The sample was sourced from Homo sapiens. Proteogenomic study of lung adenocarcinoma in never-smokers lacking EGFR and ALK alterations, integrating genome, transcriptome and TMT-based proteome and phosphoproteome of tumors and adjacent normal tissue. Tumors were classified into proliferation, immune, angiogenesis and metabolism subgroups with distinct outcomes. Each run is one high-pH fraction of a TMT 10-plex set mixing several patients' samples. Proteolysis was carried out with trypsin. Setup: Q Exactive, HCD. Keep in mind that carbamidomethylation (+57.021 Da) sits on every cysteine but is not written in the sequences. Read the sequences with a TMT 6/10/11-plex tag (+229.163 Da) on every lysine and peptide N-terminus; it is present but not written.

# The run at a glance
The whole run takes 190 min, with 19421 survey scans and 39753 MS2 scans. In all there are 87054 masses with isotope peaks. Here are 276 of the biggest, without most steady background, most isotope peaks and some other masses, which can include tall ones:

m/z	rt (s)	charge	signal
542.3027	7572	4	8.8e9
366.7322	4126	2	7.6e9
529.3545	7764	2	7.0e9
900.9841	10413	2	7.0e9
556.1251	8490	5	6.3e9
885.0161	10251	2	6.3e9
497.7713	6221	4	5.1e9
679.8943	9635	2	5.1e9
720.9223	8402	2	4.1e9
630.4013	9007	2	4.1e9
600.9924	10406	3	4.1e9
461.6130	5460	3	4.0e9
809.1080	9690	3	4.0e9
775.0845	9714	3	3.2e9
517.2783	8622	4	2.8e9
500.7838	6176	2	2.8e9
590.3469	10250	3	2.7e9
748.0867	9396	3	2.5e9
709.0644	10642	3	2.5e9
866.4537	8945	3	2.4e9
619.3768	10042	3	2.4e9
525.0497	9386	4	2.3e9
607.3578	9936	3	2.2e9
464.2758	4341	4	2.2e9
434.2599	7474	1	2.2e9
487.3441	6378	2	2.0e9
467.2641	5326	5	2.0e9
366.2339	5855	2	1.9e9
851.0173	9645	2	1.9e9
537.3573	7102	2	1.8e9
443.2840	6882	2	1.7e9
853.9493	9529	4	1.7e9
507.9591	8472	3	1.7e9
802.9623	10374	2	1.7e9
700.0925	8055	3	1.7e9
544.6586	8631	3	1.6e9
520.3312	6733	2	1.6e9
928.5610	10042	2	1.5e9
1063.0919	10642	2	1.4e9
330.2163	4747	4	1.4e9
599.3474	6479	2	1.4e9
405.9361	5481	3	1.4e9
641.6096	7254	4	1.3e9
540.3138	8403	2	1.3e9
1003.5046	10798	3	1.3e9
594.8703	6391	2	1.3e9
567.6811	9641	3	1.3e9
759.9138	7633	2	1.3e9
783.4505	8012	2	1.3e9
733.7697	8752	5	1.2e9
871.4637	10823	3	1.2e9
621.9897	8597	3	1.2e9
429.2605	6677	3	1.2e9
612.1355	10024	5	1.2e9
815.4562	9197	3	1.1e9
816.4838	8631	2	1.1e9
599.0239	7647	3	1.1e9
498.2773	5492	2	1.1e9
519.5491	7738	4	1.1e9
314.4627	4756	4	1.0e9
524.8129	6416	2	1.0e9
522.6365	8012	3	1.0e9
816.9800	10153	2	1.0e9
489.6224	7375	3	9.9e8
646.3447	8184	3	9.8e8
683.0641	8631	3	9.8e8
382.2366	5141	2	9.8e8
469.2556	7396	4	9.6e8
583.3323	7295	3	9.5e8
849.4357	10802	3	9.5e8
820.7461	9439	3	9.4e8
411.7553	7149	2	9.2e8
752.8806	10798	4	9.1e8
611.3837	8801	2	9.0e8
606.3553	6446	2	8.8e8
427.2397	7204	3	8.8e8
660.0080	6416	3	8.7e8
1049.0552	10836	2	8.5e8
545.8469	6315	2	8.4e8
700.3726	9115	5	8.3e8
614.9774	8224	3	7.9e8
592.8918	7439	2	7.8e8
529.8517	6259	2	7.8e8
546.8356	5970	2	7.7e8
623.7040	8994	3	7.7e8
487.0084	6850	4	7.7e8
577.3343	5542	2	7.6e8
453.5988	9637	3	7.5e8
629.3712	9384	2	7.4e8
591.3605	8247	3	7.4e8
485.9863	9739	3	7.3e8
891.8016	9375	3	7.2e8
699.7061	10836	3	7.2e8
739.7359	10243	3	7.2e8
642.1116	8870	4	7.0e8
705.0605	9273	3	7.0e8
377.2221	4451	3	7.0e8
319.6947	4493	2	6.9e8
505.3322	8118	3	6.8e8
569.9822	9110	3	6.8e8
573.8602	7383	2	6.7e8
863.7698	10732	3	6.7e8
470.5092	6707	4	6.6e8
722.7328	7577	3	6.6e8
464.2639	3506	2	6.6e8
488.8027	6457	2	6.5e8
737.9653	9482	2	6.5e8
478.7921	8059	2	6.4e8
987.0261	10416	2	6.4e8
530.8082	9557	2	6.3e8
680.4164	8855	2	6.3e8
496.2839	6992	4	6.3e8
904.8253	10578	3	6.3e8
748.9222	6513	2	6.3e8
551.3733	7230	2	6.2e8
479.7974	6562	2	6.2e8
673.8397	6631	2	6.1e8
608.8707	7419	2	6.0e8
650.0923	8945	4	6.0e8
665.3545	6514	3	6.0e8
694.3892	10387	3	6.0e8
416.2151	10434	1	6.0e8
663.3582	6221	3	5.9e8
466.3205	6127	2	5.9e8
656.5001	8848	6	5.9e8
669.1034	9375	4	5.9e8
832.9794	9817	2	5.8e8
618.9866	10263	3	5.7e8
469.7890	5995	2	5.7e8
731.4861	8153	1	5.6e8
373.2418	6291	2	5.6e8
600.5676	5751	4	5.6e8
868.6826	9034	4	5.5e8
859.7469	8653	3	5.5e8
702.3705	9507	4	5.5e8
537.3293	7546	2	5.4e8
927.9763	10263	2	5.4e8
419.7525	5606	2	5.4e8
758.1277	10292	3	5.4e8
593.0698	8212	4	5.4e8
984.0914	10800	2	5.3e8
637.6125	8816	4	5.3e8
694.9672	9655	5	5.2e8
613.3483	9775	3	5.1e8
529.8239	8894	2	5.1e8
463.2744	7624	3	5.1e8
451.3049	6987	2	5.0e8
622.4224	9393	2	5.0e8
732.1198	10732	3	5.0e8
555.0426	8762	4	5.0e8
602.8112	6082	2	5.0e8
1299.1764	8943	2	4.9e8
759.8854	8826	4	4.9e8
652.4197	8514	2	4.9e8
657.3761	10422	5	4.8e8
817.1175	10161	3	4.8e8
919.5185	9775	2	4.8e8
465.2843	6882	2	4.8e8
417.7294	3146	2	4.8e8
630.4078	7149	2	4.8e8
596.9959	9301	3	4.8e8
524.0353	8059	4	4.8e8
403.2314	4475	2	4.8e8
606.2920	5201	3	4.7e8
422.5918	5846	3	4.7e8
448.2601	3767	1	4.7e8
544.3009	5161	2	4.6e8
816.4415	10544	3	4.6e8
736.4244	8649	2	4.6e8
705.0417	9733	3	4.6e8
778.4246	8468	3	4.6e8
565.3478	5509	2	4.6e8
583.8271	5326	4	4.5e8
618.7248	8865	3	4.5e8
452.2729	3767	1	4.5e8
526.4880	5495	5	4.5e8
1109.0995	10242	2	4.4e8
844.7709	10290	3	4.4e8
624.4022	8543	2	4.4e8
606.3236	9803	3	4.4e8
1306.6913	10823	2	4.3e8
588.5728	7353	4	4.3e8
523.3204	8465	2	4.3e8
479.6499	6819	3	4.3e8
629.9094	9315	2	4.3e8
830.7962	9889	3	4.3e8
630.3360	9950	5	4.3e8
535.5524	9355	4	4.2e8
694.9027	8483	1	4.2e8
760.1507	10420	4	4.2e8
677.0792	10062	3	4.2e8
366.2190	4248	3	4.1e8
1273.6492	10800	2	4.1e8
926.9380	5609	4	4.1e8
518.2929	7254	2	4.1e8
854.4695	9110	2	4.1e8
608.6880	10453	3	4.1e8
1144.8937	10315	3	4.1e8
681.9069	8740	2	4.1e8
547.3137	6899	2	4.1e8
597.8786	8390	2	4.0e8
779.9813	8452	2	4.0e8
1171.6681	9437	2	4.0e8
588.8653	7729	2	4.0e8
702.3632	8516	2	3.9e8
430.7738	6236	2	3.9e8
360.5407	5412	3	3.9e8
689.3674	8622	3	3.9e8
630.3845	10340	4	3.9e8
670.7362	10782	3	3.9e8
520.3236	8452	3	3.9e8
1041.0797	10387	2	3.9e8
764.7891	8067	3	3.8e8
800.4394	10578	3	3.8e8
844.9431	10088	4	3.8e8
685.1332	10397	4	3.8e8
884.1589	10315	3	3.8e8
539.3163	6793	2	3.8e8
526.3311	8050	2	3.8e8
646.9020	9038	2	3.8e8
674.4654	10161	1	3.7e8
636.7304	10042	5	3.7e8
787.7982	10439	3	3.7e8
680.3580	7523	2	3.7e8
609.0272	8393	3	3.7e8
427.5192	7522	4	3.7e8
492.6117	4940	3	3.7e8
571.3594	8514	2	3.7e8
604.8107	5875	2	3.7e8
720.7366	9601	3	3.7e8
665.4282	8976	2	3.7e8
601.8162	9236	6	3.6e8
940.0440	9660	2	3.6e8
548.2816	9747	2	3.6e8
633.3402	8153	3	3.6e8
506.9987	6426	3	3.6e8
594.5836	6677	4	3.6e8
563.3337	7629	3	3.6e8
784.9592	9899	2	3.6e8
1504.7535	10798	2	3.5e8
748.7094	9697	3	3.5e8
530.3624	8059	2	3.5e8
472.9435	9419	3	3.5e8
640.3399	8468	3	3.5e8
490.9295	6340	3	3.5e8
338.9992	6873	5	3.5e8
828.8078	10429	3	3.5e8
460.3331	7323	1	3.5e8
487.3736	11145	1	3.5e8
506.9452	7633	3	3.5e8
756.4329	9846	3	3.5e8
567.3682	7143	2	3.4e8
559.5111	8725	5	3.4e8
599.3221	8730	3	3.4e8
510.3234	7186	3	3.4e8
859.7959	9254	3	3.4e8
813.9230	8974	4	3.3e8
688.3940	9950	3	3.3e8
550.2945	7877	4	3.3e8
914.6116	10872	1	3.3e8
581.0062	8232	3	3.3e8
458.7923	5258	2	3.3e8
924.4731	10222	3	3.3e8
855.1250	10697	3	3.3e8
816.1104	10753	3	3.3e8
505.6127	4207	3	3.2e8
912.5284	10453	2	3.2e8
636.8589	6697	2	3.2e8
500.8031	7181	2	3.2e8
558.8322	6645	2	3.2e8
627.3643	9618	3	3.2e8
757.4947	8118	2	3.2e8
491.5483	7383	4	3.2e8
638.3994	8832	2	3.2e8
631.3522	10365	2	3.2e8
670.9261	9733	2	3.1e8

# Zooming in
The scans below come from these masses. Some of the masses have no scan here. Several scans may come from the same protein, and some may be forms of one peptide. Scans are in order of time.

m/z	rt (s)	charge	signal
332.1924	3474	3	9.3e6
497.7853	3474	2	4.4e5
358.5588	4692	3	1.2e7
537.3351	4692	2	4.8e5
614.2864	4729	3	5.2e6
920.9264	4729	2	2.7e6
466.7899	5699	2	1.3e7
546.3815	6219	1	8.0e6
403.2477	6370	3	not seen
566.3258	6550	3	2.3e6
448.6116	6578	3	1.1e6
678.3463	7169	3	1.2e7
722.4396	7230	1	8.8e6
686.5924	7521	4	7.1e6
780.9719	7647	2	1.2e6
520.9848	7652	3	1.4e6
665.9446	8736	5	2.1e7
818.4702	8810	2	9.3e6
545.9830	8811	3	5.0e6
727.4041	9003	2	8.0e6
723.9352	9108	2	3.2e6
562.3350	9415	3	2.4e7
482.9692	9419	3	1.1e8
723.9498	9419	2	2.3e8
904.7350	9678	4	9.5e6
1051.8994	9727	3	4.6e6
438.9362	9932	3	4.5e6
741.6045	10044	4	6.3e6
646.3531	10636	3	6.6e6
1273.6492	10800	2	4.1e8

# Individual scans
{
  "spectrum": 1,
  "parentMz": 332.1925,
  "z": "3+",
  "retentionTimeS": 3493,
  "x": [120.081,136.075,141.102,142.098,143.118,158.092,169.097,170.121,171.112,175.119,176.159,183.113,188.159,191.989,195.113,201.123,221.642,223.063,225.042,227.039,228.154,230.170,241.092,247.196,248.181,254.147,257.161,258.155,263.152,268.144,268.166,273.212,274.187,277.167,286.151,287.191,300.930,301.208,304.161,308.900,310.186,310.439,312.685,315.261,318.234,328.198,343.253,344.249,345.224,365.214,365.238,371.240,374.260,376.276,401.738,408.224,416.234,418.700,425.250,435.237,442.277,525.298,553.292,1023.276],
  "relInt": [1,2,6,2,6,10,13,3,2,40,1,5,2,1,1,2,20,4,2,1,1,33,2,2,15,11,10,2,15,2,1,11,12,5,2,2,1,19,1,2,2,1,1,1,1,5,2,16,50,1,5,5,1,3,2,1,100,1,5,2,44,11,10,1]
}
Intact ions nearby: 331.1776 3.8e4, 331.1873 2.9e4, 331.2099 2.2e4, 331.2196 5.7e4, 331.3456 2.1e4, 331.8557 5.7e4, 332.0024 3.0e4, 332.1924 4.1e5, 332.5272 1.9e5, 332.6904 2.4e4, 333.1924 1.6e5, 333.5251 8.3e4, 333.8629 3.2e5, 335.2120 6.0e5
Labelled peaks: b2 = 416.234, y3 = 345.224, y4 = 442.277, y1 = 175.119, tag ion = 230.170, y4++ = 221.642, b1 = 301.208, int PA = 169.097, y2 = 274.187, a3 = 525.298, a1 = 273.212, b3 = 553.292, y2-NH3 = 257.161, y1-NH3 = 158.092, int PA-CO = 141.102, int AV-CO = 143.118, y4-NH3 = 425.250, y3-NH3 = 328.198, int AV = 171.112, b3-H2O++ = 268.144, int PAV = 268.166
Sequences that fit:
1) ADHPAVR: 99%
Protein: CGG triplet repeat-binding protein 1 (CGGBP1, Q9UFW8)

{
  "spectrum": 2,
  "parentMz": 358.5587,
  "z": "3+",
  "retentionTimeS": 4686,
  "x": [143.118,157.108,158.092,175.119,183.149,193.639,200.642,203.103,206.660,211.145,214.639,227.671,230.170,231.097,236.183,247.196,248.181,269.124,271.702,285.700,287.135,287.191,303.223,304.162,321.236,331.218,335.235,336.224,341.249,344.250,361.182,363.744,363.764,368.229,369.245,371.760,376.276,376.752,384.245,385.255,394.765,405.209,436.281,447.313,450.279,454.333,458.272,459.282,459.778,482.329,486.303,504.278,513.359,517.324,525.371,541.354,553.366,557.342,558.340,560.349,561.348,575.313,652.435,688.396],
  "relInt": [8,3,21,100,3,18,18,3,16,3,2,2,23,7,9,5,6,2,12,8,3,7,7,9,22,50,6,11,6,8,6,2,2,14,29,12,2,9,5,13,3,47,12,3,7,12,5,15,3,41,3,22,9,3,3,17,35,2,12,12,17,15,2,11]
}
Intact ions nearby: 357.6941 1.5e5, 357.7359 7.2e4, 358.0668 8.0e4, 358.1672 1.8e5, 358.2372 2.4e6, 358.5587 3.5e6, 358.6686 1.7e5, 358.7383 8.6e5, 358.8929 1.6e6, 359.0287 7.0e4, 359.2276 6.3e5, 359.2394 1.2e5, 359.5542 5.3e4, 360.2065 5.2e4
Labelled peaks: y1 = 175.119, y3 = 405.209, b2-NH3 = 482.329, b3-NH3 = 553.366, tag ion = 230.170, y4 = 504.278, y1-NH3 = 158.092, b1++ = 193.639, y5 = 575.313, y6 = 688.396, b5-H2O++ = 376.752, y2 = 304.162, b3++ = 285.700, b6++ = 450.279, int TE = 231.097, b4++ = 335.235, int TE-CO = 203.103, y2-NH3 = 287.135, y1-H2O = 157.108, b4-NH3 = 652.435
Sequences that fit:
1) RLAVTER: 99%
Protein: Envoplakin (EVPL, Q92817)

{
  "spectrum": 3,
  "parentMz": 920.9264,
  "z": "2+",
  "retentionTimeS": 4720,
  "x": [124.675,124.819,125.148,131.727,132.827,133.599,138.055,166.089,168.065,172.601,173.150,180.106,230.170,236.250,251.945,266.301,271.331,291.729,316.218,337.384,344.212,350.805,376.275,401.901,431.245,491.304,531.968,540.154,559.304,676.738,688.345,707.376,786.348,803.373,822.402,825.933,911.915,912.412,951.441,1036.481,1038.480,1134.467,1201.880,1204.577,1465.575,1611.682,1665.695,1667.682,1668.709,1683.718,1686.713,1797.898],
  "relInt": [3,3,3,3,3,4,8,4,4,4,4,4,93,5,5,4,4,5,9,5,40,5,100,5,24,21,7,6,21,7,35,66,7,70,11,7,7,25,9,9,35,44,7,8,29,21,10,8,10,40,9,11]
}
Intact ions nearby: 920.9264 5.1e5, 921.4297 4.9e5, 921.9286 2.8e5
Labelled peaks: y1 = 376.275, tag ion = 230.170, b5 = 803.373, y4 = 707.376, b8 = 1134.467, b1 = 344.212, b4 = 688.345, y7 = 1038.480, b11 = 1465.575, prec-NH3++ = 912.412, b2 = 431.245, b3 = 559.304, y2 = 491.304, y5 = 822.402, y6 = 951.441, a1 = 316.218, prec-H2O++ = 911.915, b5-NH3 = 786.348
Sequences that fit:
1) NSQEDSEDSEDK: 99%
Protein: Nuclear ubiquitous casein and cyclin-dependent kinase substrate 1 (NUCKS1, Q9H1E3)

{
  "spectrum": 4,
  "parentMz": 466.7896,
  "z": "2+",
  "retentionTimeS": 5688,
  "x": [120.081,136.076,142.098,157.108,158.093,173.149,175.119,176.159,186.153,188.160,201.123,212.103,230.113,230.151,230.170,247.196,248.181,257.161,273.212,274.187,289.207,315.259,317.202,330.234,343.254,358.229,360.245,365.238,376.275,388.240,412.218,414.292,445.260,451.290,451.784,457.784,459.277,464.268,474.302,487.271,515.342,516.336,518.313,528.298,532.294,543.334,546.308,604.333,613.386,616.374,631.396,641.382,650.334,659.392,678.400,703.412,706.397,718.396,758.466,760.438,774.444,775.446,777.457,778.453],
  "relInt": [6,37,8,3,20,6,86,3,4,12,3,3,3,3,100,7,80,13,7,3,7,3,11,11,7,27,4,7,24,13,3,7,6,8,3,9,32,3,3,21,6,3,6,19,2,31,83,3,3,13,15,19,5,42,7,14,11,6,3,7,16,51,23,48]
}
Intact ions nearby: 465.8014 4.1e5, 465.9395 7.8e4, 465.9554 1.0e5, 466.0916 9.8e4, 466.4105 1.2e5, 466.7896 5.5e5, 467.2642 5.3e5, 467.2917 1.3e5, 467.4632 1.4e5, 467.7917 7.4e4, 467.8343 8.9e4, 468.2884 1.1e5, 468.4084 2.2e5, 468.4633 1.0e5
Labelled peaks: tag ion = 230.170, y1 = 175.119, b4 = 546.308, b5 = 659.392, b3 = 459.277, y1-NH3 = 158.093, b4-H2O = 528.298, b5-H2O = 641.382, a5 = 631.396, y6 = 616.374, b2 = 388.240, y2-NH3 = 257.161, b1 = 317.202, prec-H2O++ = 457.784, a1 = 289.207, a4 = 518.313, a2 = 360.245, y4 = 474.302, y2 = 274.187, int AAS = 230.113, y1-H2O = 157.108, b6 = 758.466, int AAS-H2O = 212.103
Sequences that fit:
1) SAASLVR: 95%
Protein: Zinc finger protein 185 (ZNF185, O15231)

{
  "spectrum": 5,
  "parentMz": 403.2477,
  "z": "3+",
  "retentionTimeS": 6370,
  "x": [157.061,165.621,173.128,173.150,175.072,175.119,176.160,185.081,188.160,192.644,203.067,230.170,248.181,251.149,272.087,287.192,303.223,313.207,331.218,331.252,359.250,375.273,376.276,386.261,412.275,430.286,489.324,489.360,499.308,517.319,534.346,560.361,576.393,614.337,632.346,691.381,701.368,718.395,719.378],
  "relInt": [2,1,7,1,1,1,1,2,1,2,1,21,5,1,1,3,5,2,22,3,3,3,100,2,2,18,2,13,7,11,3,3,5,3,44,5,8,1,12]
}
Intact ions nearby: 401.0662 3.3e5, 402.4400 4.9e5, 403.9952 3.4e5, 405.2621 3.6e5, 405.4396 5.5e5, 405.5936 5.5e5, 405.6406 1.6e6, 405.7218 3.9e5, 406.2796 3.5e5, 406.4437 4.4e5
Labelled peaks: y1 = 376.276, b4 = 632.346, b1 = 331.218, tag ion = 230.170, b2 = 430.286, y2 = 489.360, b5 = 719.378, b3 = 517.319, b5-H2O = 701.368, b3-H2O = 499.308, a5 = 691.381, a1 = 303.223, y3 = 576.393, b4-H2O = 614.337, y1-NH3 = 359.250, b2-H2O = 412.275, a3 = 489.324, int SD = 203.067, int SD-CO = 175.072
Sequences that fit:
1) TVSDSIK: 99%
Protein: Talin-1 (TLN1, Q9Y490) (or a close relative)

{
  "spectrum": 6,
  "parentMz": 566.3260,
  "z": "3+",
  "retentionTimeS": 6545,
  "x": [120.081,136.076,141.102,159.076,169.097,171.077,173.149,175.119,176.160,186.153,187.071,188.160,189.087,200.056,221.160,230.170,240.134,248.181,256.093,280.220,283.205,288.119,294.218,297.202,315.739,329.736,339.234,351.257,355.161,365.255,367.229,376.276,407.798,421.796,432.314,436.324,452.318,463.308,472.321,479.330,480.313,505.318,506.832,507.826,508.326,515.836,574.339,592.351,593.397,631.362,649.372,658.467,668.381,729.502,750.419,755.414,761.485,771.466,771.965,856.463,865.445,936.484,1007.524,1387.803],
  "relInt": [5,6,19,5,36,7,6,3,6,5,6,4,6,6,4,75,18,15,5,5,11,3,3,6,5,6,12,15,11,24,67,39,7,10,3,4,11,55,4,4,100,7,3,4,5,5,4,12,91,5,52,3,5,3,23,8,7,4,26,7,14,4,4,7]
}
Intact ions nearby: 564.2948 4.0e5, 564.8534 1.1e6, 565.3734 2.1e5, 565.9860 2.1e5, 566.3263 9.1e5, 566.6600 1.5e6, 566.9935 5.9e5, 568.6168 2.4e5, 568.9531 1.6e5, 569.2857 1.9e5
Labelled peaks: b2 = 480.313, b3 = 593.397, tag ion = 230.170, b1 = 367.229, y2 = 463.308, y4 = 649.372, y1 = 376.276, int PA = 169.097, y5 = 750.419, int PA-CO = 141.102, int PAA = 240.134, y6 = 865.445, a1 = 339.234, y3 = 592.351, int PAAN(deam) = 355.161, a2 = 452.318, b5 = 761.485, b3++ = 297.202, int AN(deam) = 187.071, int TG = 159.076, y4-H2O = 631.362, y7 = 936.484, y3-H2O = 574.339, y8 = 1007.524, int AN(deam)T = 288.119
Sequences that fit:
1) HLIPAAN(deam)TGESK: 99%
Protein: 14-3-3 protein epsilon (YWHAE, P62258)

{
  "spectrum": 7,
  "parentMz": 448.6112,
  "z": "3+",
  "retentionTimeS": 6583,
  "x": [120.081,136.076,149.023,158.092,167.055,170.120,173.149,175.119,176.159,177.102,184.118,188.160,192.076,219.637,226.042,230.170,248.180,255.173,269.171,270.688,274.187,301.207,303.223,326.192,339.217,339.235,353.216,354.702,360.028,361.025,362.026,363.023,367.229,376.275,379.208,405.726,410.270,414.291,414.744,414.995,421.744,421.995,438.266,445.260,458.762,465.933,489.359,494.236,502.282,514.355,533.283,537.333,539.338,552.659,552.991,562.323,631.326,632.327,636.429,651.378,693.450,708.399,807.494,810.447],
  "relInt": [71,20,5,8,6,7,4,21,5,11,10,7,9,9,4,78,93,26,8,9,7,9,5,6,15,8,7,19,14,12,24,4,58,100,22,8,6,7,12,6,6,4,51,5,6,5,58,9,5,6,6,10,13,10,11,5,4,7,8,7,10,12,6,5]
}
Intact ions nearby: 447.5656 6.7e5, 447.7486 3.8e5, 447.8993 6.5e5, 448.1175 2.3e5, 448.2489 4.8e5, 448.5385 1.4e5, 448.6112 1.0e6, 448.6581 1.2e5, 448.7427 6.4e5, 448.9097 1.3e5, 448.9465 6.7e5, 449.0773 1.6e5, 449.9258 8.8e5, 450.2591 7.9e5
Labelled peaks: y1 = 376.275, tag ion = 230.170, imm(F) = 120.081, b1 = 367.229, y2 = 489.359, b2 = 438.266, b5++ = 354.702, b5 = 708.399, b1++ = 184.118, y4 = 693.450, b3 = 537.333, b2++ = 219.637, a1 = 339.235, y3 = 636.429, b3++ = 269.171, b4 = 651.378, b4++ = 326.192, a2 = 410.270, y5 = 807.494
Sequences that fit:
1) HAVNGFLK: 99%
Protein: RNA/RNP complex-1-interacting phosphatase (DUSP11, O75319)

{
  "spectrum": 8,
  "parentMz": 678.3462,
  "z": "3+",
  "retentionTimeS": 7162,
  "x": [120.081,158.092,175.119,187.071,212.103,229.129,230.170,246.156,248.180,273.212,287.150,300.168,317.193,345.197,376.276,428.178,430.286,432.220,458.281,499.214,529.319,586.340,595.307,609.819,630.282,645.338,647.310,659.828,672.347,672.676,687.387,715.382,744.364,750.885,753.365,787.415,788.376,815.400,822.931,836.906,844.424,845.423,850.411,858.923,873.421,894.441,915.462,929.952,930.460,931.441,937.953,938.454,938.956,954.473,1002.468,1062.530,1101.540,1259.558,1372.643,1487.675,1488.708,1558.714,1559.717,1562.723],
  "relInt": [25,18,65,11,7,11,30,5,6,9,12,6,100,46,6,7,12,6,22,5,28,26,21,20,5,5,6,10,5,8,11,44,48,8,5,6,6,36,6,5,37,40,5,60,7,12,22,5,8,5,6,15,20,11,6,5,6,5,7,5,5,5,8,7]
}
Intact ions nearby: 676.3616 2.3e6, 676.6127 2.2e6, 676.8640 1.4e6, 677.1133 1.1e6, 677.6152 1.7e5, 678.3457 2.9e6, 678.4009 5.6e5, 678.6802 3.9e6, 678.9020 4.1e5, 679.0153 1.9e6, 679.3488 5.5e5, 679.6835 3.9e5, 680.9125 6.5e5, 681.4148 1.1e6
Labelled peaks: y3 = 317.193, y1 = 175.119, b14++ = 858.923, y7 = 744.364, b1 = 345.197, b5 = 715.382, b6 13C = 845.423, b6 = 844.424, y8 = 815.400, tag ion = 230.170, b3 = 529.319, b4 = 586.340, imm(F) = 120.081, b7 = 915.462, b2 = 458.281, y11++ = 595.307, b9++ = 609.819, y1-NH3 = 158.092, b15++ = 894.441, a2 = 430.286, y9-NH3 = 954.473, int GE = 187.071, y2-NH3 = 229.129, a5 = 687.387, y12++ = 659.828, y15-NH3 13C = 1559.717, b12++ = 750.885, b16++ 13C = 930.460, prec-NH3+++ = 672.676, int PN = 212.103, int PNTD = 428.178, y6 = 647.310, y4 = 432.220, y15++ = 788.376, y10-NH3 = 1101.540, y3-NH3 = 300.168, b8 = 1062.530, y6-NH3 = 630.282, int PNTDA = 499.214, y2 = 246.156, prec-H2O+++ = 672.347, y15-NH3 = 1558.714, b14-NH3++ = 850.411, y14-NH3 = 1487.675, b16++ = 929.952, b10++ = 645.338
Sequences that fit:
1) DLAGEEAFRAPNTDAAR: 99%
Protein: Zinc finger protein 185 (ZNF185, O15231)

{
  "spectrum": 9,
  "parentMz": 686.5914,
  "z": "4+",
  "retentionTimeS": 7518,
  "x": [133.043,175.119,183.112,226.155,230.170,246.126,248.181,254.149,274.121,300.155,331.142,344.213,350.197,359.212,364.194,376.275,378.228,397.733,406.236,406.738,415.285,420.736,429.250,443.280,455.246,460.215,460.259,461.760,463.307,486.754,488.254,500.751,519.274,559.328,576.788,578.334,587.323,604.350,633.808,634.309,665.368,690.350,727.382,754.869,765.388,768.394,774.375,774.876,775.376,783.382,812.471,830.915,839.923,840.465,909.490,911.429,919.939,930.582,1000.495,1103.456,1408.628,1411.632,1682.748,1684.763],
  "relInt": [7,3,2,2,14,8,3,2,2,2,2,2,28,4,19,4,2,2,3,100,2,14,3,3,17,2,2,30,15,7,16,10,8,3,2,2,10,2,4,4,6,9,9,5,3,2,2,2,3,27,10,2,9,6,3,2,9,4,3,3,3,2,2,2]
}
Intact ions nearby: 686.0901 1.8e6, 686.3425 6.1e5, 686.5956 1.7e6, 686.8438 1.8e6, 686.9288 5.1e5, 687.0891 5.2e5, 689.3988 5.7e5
Labelled peaks: y6++ = 461.760, y12++ = 783.382, b2 = 488.254, y2 = 463.307, tag ion = 230.170, b3 = 587.323, y13++ = 839.923, b5-CH4SO = 727.382, y10++ = 690.350, y14++ = 919.939, y7++ = 519.274, imm(C(cam)) = 133.043, y4 = 665.368, b6-CH4SO = 840.465, y11++ = 754.869, y9++ = 633.808, y9++ 13C = 634.309, y1 = 376.275, b1 = 359.212, b7-CH4SO = 1000.495, a3 = 559.328, y12-NH3++ 13C = 775.376, a2 = 460.259, y3 = 578.334, int GLC = 331.142, y12-NH3++ = 774.876, y8++ = 576.788, int IGE = 300.155, y14-NH3++ = 911.429, y12-H2O++ = 774.375, int DTRS = 460.215, y13-H2O++ = 830.915
Sequences that fit:
1) EEVM(ox)GLCIGELNDDTRSDSK selected as M+1: 99%
Protein: Lys-63-specific deubiquitinase BRCC36 (BRCC3, P46736)

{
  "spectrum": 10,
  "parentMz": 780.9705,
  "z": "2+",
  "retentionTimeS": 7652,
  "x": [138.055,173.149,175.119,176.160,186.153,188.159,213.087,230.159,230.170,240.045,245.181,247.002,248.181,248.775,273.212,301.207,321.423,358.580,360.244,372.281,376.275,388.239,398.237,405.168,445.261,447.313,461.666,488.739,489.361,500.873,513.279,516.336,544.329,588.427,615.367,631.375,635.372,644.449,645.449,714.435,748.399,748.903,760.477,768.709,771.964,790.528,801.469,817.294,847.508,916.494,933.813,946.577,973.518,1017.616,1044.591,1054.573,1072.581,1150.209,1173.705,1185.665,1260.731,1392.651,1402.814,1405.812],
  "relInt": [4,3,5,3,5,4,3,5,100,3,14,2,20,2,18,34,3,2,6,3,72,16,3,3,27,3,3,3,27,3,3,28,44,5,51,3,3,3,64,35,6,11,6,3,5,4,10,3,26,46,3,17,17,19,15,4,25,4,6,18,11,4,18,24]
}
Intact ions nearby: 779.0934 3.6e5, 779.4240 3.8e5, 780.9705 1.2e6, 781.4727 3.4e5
Labelled peaks: tag ion = 230.170, y1 = 376.275, y4 = 645.449, b5 = 615.367, b8 = 916.494, b4 = 544.329, b6 = 714.435, b1 = 301.207, a4 = 516.336, b3 = 445.261, y2 = 489.361, y6 = 847.508, b10 = 1072.581, y8 = 1017.616, b11 = 1185.665, a1 = 273.212, b9 = 973.518, y7 = 946.577, b2 = 388.239, a10 = 1044.591, y11 = 1260.731, b7 = 801.469, y5 = 760.477, y10 = 1173.705, a2 = 360.244, prec-H2O++ = 771.964, y3 = 588.427, b10-H2O = 1054.573
Sequences that fit:
1) ASGVAVSDGVIK: 99%
Protein: Cofilin-1 (CFL1, P23528)

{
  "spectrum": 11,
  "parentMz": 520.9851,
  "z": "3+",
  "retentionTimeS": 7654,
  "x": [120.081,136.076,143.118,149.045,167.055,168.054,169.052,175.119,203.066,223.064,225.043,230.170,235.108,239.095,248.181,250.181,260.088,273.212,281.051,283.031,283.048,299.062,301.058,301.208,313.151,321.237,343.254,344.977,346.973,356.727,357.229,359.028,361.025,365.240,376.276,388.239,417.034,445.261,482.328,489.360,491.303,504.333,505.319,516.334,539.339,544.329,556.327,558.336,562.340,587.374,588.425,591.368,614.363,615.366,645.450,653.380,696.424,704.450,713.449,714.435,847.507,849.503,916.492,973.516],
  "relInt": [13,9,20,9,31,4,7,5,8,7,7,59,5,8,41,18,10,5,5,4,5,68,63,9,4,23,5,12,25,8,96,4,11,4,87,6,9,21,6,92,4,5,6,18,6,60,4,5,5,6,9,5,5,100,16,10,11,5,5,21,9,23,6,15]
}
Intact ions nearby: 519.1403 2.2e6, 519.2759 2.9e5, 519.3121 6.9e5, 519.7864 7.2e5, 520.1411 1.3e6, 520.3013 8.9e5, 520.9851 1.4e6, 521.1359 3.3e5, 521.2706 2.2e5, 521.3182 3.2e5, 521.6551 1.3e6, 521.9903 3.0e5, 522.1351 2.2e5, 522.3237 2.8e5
The same neutral mass as scan 10, at another charge and at about the same time. The peaks in common include that scan's b6, b8, b9, y1, y2, y3, y4 and y6.
Labelled peaks: b5 = 615.366, y2 = 489.360, y1 = 376.276, b4 = 544.329, tag ion = 230.170, b3 = 445.261, b6 = 714.435, a4 = 516.334, y4 = 645.450, b9 = 973.516, b6-H2O = 696.424, int SDG = 260.088, y3 = 588.425, y6 = 847.507, b1 = 301.208, b2 = 388.239, b8 = 916.492, a5 = 587.374, a1 = 273.212
Sequences that fit:
1) ASGVAVSDGVIK: 99%
Protein: Cofilin-1 (CFL1, P23528)

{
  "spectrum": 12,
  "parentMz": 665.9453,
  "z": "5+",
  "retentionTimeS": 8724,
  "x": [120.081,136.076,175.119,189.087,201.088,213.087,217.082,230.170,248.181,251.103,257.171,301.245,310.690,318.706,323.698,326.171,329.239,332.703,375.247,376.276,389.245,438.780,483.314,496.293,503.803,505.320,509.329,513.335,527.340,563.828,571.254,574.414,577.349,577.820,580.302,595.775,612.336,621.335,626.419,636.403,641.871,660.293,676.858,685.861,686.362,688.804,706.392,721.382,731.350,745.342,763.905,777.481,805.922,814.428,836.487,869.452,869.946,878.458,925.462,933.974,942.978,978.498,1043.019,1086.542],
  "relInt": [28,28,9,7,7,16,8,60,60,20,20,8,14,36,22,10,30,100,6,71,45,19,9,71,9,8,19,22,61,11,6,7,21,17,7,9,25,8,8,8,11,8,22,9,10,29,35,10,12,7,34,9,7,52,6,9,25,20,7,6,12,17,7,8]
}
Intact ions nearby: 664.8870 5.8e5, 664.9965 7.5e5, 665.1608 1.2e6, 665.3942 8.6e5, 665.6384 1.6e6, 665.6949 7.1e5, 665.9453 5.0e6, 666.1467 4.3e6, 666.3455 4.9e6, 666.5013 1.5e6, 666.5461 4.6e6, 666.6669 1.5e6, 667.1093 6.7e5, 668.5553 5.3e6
Labelled peaks: b4++ = 332.703, b7++ = 496.293, y1 = 376.276, b3 = 527.340, tag ion = 230.170, y11++ = 814.428, b5++ = 389.245, y9++ = 706.392, y10++ = 763.905, b1 = 329.239, imm(Y) = 136.076, y12-NH3++ = 869.946, b9-H2O++ = 612.336, y2 = 513.335, b4-H2O++ = 323.698, b10-H2O++ = 676.858, y7++ = 577.349, int YS = 251.103, y12++ = 878.458, y2++ = 257.171, b3-H2O = 509.329, b6++ = 438.780, y14++ = 978.498, b8++ = 577.820, y13++ = 942.978, y8++ = 641.871, b10++ 13C = 686.362, b11++ = 721.382, b10++ = 685.861, y12-H2O++ = 869.452, b5 = 777.481, b9++ = 621.335, y16++ = 1086.542, a1 = 301.245, int SE = 217.082, y3 = 626.419, int EA = 201.088, int SE-CO = 189.087, y11-NH3++ = 805.922, y15++ = 1043.019, y13-H2O++ = 933.974
Sequences that fit:
1) VPTHIVDYSEAEQTDEELREEIHK: 99%
Protein: Mitochondrial Rho GTPase 2 (RHOT2, Q8IXI1)

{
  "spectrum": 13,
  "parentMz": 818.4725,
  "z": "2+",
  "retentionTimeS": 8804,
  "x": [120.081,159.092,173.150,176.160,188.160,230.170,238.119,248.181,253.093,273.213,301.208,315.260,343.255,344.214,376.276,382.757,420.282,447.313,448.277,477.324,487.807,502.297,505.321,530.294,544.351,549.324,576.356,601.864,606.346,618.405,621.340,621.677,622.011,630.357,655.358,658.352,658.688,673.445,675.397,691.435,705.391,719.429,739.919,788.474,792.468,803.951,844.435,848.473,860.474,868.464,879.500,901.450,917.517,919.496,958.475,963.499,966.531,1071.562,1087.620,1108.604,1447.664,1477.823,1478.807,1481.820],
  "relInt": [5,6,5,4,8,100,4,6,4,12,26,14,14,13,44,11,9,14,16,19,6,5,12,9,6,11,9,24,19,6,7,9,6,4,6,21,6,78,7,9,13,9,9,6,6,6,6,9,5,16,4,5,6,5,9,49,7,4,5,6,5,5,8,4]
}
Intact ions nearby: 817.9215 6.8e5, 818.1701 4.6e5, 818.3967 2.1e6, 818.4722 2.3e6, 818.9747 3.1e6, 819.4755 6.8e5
Labelled peaks: tag ion = 230.170, y4 = 673.445, b7 = 963.499, y1 = 376.276, b1 = 301.208, b4 = 606.346, y2 = 477.324, b2 = 448.277, a1 = 273.213, b3 = 549.324, a5 = 691.435, a2 = 420.282, b5 = 719.429, b6 = 848.473, y5 = 788.474, y6 = 917.517, y8 = 1087.620, imm(F) = 120.081
Sequences that fit:
1) AFTGIEDPVTK: 99%
Protein: Envoplakin (EVPL, Q92817)

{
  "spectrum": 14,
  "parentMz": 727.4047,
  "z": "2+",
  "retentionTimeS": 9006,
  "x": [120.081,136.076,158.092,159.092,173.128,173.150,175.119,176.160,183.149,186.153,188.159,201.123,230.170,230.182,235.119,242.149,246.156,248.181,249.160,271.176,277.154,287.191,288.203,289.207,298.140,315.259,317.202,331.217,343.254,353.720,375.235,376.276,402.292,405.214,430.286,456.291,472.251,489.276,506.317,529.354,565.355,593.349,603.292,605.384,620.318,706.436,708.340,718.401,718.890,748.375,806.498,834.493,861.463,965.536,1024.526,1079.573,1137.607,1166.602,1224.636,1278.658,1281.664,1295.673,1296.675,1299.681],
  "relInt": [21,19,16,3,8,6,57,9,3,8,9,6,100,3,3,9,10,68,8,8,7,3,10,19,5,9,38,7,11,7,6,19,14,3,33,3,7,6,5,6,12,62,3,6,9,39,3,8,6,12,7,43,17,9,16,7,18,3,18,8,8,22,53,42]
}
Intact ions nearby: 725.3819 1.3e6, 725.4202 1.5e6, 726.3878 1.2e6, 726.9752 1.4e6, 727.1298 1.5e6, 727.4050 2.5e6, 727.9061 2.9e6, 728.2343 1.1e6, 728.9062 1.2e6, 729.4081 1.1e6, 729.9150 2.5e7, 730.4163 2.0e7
Labelled peaks: tag ion = 230.170, b3 = 593.349, y1 = 175.119, b5 = 834.493, b4 = 706.436, b2 = 430.286, imm(Y) = 136.076, y7 = 861.463, y1-NH3 = 158.092, y8 = 1024.526, a2 = 402.292, a3 = 565.355, y6 = 748.375, y2 = 288.203, y5 = 620.318, int LQ = 242.149, b6 = 965.536, int SL-CO = 173.128, prec-H2O++ = 718.401, int YL-CO = 249.160, y2-NH3 = 271.176, b1 = 331.217, a5 = 806.498, b7 = 1079.573, int YL = 277.154, y4-NH3 = 472.251, y3 = 375.235, prec-NH3++ = 718.890, y4 = 489.276, int SL = 201.123, int YLQ = 405.214, y5-NH3 = 603.292, b8 = 1166.602
Sequences that fit:
1) TVYLQMNSLR: 99%
Protein: Immunoglobulin alpha-2 heavy chain (P0DOX2)

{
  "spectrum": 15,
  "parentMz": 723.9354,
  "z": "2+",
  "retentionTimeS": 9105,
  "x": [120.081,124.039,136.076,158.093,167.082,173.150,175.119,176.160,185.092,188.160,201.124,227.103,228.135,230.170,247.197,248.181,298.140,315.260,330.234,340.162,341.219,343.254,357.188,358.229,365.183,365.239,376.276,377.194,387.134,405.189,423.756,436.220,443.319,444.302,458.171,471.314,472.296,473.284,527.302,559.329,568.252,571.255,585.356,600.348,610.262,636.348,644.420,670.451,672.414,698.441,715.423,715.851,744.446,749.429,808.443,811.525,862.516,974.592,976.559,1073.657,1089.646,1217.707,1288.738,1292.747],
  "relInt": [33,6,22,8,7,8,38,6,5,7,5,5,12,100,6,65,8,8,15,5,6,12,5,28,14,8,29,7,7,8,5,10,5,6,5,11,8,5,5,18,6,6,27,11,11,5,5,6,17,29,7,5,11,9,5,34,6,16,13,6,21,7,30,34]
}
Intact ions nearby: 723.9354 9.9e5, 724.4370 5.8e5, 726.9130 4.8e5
Labelled peaks: tag ion = 230.170, y1 = 175.119, b5 = 811.525, b4 = 698.441, b1 = 358.229, b3 = 585.356, imm(Y) = 136.076, y9 = 1089.646, b6 = 974.592, a1 = 330.234, y8 = 976.559, b2 = 471.314, y6 = 749.429, y1-NH3 = 158.093, prec-NH3++ = 715.423, a4 = 670.451, int LNL = 341.219, b7 = 1073.657, y7 = 862.516, y4 = 473.284, a2 = 443.319, y5 = 636.348, y3-NH3 = 357.188
Sequences that fit:
1) QLNLLYVQAR: 99%
Protein: Talin-1 (TLN1, Q9Y490) (or a close relative)

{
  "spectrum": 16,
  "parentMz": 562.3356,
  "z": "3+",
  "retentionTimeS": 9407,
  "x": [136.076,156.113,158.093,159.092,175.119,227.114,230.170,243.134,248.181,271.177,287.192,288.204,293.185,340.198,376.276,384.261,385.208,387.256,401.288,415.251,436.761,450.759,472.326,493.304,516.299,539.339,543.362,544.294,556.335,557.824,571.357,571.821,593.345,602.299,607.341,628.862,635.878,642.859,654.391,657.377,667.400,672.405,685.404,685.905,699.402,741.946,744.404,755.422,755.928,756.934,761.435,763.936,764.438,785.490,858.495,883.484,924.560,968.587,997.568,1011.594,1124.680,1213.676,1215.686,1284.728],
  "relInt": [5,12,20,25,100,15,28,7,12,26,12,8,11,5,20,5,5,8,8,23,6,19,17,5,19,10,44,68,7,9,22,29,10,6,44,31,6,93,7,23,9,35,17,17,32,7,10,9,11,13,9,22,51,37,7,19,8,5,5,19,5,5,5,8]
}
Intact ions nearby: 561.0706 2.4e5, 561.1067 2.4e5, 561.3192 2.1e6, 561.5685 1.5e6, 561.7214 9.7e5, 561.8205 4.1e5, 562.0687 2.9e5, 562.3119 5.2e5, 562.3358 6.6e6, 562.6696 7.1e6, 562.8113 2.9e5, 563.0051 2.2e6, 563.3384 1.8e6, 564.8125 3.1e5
Labelled peaks: y1 = 175.119, b10++ = 642.859, b3 = 544.294, y5 = 543.362, b9++ = 607.341, y7 = 785.490, y6 = 672.405, b11++ = 699.402, b8++ = 571.821, tag ion = 230.170, y2-NH3 = 271.177, b2 = 415.251, b4 = 657.377, y10++ = 571.357, y1-NH3 = 158.093, b6++ = 450.759, b6-NH3 = 883.484, a3 = 516.299, y9-NH3 = 1011.594, y4 = 472.326, b1 = 287.192, b5 = 744.404, y3 = 401.288, y2 = 288.204, a2 = 387.256, y8-NH3 = 924.560, int EL = 243.134, prec-H2O+++ = 556.335, y6-H2O = 654.391, y11++ = 635.878, int LEAA = 385.208, y10-NH3 = 1124.680, b9 = 1213.676, y3-NH3 = 384.261
Sequences that fit:
1) GQELSRLEAAILR: 99%
Protein: Envoplakin (EVPL, Q92817)

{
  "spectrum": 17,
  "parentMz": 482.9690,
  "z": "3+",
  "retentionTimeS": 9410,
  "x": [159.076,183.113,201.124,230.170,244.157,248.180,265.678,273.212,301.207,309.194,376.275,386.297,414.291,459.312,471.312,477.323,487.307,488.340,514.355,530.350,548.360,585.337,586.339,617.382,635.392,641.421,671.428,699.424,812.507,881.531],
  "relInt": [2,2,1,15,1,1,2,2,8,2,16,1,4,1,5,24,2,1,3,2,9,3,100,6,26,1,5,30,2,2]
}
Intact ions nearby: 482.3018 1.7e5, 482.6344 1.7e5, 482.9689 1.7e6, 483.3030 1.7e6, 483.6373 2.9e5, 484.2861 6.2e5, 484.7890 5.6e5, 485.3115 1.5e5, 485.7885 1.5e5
Labelled peaks: b4 = 586.339, b5 = 699.424, y4 = 635.392, y2 = 477.323, y1 = 376.275, tag ion = 230.170, y3 = 548.360, b1 = 301.207, y4-H2O = 617.382, a5 = 671.428, b3 = 471.312, b2 = 414.291, a1 = 273.212, b7-H2O = 881.531, int SA = 159.076, y3-H2O = 530.350, b6 = 812.507, y3-H2O++ = 265.678, int IS-H2O = 183.113, y4-H2O++ = 309.194, y2-H2O = 459.312, int IS = 201.124, a2 = 386.297
Sequences that fit:
1) ALGDLISATK: 99%
Protein: Talin-1 (TLN1, Q9Y490)

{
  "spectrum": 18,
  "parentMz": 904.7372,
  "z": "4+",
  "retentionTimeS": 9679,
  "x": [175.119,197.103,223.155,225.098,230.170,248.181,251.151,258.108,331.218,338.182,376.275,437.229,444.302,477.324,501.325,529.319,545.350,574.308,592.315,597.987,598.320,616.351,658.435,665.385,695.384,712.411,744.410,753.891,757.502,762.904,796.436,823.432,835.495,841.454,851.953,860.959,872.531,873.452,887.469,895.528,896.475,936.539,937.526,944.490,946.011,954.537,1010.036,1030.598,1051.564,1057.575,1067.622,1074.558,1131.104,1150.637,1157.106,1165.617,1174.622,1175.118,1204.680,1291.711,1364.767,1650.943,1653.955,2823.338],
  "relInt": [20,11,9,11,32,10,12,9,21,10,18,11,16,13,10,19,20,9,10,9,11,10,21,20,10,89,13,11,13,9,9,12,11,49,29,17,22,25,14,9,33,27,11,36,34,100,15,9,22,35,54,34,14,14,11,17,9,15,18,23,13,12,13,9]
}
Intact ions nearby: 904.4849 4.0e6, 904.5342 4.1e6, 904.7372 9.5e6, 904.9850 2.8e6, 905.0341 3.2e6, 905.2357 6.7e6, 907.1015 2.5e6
Labelled peaks: y9 = 954.537, y7 = 712.411, y10 = 1067.622, y8 = 841.454, b7 = 944.490, b8 = 1057.575, tag ion = 230.170, b6 = 873.452, y12 = 1291.711, a1 = 331.218, y1 = 175.119, b3 = 529.319, y11 = 1204.680, b5 = 744.410, int LH = 251.151, int SH = 225.098, int SH-CO = 197.103, y7-NH3 = 695.384, a3 = 501.325, b4 = 616.351, int ISH = 338.182, int LH-CO = 223.155, int QE = 258.108
Sequences that fit:
1) EGISQEALHTQM(ox)LTAVQEISHLIEPLANAAR: 90%
Protein: Talin-1 (TLN1, Q9Y490)

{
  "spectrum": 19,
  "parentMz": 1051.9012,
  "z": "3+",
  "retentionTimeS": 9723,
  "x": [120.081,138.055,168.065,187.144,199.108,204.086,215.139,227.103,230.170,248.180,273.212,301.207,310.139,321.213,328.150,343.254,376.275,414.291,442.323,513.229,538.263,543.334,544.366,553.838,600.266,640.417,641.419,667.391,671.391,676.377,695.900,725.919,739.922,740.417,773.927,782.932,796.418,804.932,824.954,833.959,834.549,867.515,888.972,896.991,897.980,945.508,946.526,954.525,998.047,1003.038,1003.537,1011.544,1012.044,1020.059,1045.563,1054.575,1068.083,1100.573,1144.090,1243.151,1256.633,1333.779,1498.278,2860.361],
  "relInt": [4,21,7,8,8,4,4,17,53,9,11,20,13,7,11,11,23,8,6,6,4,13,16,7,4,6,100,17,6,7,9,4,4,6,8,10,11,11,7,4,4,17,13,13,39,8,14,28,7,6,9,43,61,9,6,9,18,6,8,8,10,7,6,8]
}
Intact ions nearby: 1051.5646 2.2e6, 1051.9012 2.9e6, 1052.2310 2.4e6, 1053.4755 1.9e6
Labelled peaks: y4 = 641.419, b16-NH3++ 13C = 1012.044, tag ion = 230.170, b16-NH3++ = 1011.544, y1 = 376.275, b1 = 301.207, int PE = 227.103, y6 = 867.515, y3 = 544.366, b15++ = 946.526, b3 = 543.334, b14++ = 896.991, b12-NH3++ = 796.418, a1 = 273.212, b12++ = 804.932, b20++ = 1256.633, b16++ = 1020.059, b7 = 945.508, b2 = 414.291, int PE-CO = 199.108, y4++ = 321.213, b10++ = 676.377, prec-H2O+++ = 1045.563, imm(F) = 120.081
Sequences that fit:
1) ALEATTEHIRQELAVFCSPEPPAK selected as M+1: 99%
Protein: Talin-1 (TLN1, Q9Y490)

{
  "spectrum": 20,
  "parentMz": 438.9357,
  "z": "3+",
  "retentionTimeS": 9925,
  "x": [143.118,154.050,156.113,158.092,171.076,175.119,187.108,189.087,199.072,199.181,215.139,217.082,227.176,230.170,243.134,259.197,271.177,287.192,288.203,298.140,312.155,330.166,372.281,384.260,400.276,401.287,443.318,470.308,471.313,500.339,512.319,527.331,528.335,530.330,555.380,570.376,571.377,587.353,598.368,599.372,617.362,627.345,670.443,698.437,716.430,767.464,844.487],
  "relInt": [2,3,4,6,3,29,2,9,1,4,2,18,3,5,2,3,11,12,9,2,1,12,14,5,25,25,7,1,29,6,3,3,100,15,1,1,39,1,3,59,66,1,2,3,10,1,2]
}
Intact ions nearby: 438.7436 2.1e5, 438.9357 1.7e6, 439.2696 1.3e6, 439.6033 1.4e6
Labelled peaks: b4 = 528.335, y5 = 617.362, b5 = 599.372, a5 = 571.377, y1 = 175.119, b3 = 471.313, b2 = 400.276, y3 = 401.287, int SE = 217.082, y4 = 530.330, a2 = 372.281, int SEL = 330.166, b1 = 287.192, y2-NH3 = 271.177, y6 = 716.430, y2 = 288.203, int SE-CO = 189.087, a3 = 443.318, y1-NH3 = 158.092, a4 = 500.339, tag ion = 230.170, y3-NH3 = 384.260, int LL-CO = 199.181, b6 = 698.437, y4-H2O = 512.319, int LL = 227.176, a1 = 259.197, int EL-CO = 215.139, int VS = 187.108, a6 = 670.443, int EL = 243.134, y8 = 844.487, int SEL-H2O = 312.155, int SE-H2O = 199.072, b7-H2O = 767.464
Sequences that fit:
1) GLAGAVSELLR: 99%
Protein: Talin-1 (TLN1, Q9Y490)

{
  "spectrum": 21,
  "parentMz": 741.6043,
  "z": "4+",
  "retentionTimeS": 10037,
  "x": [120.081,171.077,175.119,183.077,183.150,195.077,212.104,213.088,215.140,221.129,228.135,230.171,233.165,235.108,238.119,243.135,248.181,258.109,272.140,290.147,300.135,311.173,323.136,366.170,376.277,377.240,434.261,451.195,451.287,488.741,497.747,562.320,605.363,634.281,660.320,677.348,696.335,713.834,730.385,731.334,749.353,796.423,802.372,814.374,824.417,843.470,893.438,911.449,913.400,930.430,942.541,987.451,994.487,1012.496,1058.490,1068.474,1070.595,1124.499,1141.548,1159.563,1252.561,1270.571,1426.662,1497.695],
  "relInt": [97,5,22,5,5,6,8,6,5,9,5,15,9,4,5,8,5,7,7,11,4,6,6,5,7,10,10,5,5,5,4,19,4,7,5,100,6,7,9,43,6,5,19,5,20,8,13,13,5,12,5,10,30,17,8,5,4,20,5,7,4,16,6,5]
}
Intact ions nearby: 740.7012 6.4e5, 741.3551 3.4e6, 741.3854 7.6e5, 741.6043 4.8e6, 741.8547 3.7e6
Labelled peaks: b4 = 677.348, imm(F) = 120.081, y6 = 731.334, b7-H2O = 994.487, y1 = 175.119, b5 = 824.417, b3 = 562.320, y7 = 802.372, b7 = 1012.496, y12-CH4SO = 1270.571, tag ion = 230.171, b6-H2O = 893.438, b6 = 911.449, y8 = 930.430, y2 = 290.147, b1 = 377.240, b2 = 434.261, y9 = 987.451, y10 = 1058.490, int LE = 243.135, b8 = 1159.563, y5 = 634.281, int QE = 258.109, y14-CH4SO = 1426.662, b4-NH3 = 660.320, int LE-CO = 215.140, y8-NH3 = 913.400, y6++ = 366.170, int AGV = 228.135, b8-H2O = 1141.548, a5 = 796.423, y15-CH4SO = 1497.695, int FS = 235.108
Sequences that fit:
1) FGQDFSTFLEAGVEM(ox)AGQAPSQEDR selected as M+1: 90%
Protein: Talin-1 (TLN1, Q9Y490)

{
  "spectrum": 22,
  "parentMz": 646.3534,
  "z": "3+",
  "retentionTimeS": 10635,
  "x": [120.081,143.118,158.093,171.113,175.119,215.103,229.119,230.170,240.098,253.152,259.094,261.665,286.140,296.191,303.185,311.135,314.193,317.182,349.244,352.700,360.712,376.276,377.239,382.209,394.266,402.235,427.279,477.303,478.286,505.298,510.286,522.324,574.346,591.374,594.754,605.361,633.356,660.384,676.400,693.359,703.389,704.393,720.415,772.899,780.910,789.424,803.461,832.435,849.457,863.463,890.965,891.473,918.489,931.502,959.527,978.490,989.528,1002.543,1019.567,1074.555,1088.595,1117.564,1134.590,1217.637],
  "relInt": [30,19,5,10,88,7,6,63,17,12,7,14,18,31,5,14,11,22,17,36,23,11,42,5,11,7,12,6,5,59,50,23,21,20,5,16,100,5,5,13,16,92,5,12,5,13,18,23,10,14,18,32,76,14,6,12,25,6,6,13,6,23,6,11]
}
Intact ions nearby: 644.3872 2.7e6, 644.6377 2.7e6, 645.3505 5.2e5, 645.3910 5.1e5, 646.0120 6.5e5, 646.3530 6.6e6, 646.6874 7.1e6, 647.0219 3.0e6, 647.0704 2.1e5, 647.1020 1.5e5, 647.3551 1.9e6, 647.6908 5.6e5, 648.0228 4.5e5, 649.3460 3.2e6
Labelled peaks: b3 = 633.356, b4 = 704.393, y1 = 175.119, b6 = 918.489, tag ion = 230.170, b2 = 505.298, y8++ = 510.286, b1 = 377.239, y4++ = 296.191, imm(F) = 120.081, b7 = 989.528, y6-NH3 = 832.435, y5++ = 360.712, y9-NH3 = 1117.564, y4-NH3 = 574.346, y4 = 591.374, int AV-CO = 143.118, int AVD = 286.140, b5 = 803.461, a1 = 349.244, y5-NH3 = 703.389, a3 = 605.361, y7-NH3 = 931.502, y3-NH3 = 427.279, b9 = 1217.637, y2-NH3 = 314.193, y6 = 849.457, int AV = 171.113, int EE = 259.094, int VD = 215.103, b8 = 1088.595, y8-NH3 = 1002.543, y9 = 1134.590, int VE = 229.119, y8 = 1019.567, a2 = 477.303, y13++ = 780.910, y1-NH3 = 158.093, a4 = 676.400, y5 = 720.415
Sequences that fit:
1) FQQAVDAVEEFLRR: 99%
Protein: Cytokine-like nuclear factor N-PAC (GLYR1, Q49A26)

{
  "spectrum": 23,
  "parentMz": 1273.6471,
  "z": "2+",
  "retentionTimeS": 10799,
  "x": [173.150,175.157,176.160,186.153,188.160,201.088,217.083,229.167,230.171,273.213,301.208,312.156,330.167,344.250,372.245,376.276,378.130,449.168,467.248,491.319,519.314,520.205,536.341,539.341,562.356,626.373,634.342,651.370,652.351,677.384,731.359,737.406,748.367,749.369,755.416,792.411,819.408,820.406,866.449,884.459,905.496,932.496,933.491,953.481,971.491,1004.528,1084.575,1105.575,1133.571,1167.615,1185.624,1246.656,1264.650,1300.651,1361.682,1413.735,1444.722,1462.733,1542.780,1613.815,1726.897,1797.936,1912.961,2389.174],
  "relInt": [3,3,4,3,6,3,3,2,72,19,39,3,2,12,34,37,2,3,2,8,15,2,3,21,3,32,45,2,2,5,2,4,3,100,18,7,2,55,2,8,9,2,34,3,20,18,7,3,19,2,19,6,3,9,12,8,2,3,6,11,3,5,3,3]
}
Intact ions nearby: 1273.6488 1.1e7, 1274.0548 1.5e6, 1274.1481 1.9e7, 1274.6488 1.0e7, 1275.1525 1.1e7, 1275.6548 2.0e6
Labelled peaks: b5 = 749.369, tag ion = 230.171, b6 = 820.406, b4 = 634.342, b1 = 301.208, y1 = 376.276, b7 = 933.491, b2 = 372.245, y3 = 626.373, y2 = 539.341, y6 = 971.491, a1 = 273.213, y8 = 1185.624, b9 = 1133.571, b8 = 1004.528, y4 = 755.416, b3 = 519.314, b11 = 1361.682, a2 = 344.250, y12 = 1613.815, y9 = 1300.651, a7 = 905.496, y5 = 884.459, y10 = 1413.735, a3 = 491.319, y7 = 1084.575, a6 = 792.411, y11 = 1542.780, b10 = 1246.656, y14 = 1797.936, y4-H2O = 737.406, prec-H2O++ = 1264.650, y13 = 1726.897, int AFDD = 449.168, y6-H2O = 953.481, int AE = 201.088, a9 = 1105.575, b12 = 1462.733, y15 = 1912.961, int DT = 217.083, int LDT-H2O = 312.156, y8-H2O = 1167.615, b12-H2O = 1444.722, y5-H2O = 866.449, b5-H2O = 731.359, int LDT = 330.167, int FDD = 378.130
Sequences that fit:
1) AAFDDAIAELDTLSEESYK: 99%
Protein: 14-3-3 protein epsilon (YWHAE, P62258)

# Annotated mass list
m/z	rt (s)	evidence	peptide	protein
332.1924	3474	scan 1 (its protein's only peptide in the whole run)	ADHPAVR	CGGBP1 (rests on one peptide)
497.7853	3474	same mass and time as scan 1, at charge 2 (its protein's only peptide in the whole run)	ADHPAVR	CGGBP1 (rests on one peptide)
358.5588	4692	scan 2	RLAVTER	EVPL
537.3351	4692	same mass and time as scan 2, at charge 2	RLAVTER	EVPL
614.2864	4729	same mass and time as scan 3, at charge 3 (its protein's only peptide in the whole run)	NSQEDSEDSEDK	NUCKS1 (rests on one peptide)
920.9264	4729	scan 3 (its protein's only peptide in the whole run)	NSQEDSEDSEDK	NUCKS1 (rests on one peptide)
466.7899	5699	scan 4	SAASLVR	ZNF185
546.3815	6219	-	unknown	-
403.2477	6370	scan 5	TVSDSIK	TLN1 (or a close relative)
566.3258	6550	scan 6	HLIPAAN(deam)TGESK	YWHAE
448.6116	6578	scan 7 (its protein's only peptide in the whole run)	HAVNGFLK	DUSP11 (rests on one peptide)
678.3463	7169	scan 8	DLAGEEAFRAPNTDAAR	ZNF185
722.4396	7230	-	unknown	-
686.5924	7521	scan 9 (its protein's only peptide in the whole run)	EEVM(ox)GLCIGELNDDTRSDSK selected as M+1	BRCC3 (rests on one peptide)
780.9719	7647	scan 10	ASGVAVSDGVIK	CFL1
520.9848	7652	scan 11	ASGVAVSDGVIK	CFL1
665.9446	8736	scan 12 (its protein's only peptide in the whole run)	VPTHIVDYSEAEQTDEELREEIHK	RHOT2 (rests on one peptide)
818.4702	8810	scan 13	AFTGIEDPVTK	EVPL
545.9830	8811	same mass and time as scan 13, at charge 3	AFTGIEDPVTK	EVPL
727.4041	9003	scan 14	TVYLQMNSLR	Immunoglobulin alpha-2 heavy chain (P0DOX2)
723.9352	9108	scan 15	QLNLLYVQAR	TLN1 (or a close relative)
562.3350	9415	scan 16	GQELSRLEAAILR	EVPL
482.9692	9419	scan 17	ALGDLISATK	TLN1
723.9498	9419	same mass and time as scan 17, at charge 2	ALGDLISATK	TLN1
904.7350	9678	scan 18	EGISQEALHTQM(ox)LTAVQEISHLIEPLANAAR	TLN1
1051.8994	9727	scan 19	ALEATTEHIRQELAVFCSPEPPAK selected as M+1	TLN1
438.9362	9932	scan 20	GLAGAVSELLR	TLN1
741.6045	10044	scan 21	FGQDFSTFLEAGVEM(ox)AGQAPSQEDR selected as M+1	TLN1
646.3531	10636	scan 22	FQQAVDAVEEFLRR	GLYR1
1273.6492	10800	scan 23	AAFDDAIAELDTLSEESYK	YWHAE

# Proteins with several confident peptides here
- Scans 2, 13 and 16: 3 peptides of Envoplakin (EVPL, Q92817). These scans cover residues 384-390, 1635-1647 and 1902-1912 of its 2033 residues.
- Scans 4 and 8: 2 peptides of Zinc finger protein 185 (ZNF185, O15231). These scans cover residues 114-120 and 324-340 of its 689 residues.
- Scans 5, 15, 17, 18, 19, 20 and 21: 7 peptides of Talin-1 (TLN1, Q9Y490). These scans cover residues 211-220, 614-624, 1274-1298, 1639-1645, 1691-1721, 2090-2099 and 2145-2168 of its 2541 residues. 2 of the peptides could also come from a close relative.
- Scans 6 and 23: 2 peptides of 14-3-3 protein epsilon (YWHAE, P62258). These scans cover residues 107-118 and 197-215 of its 255 residues.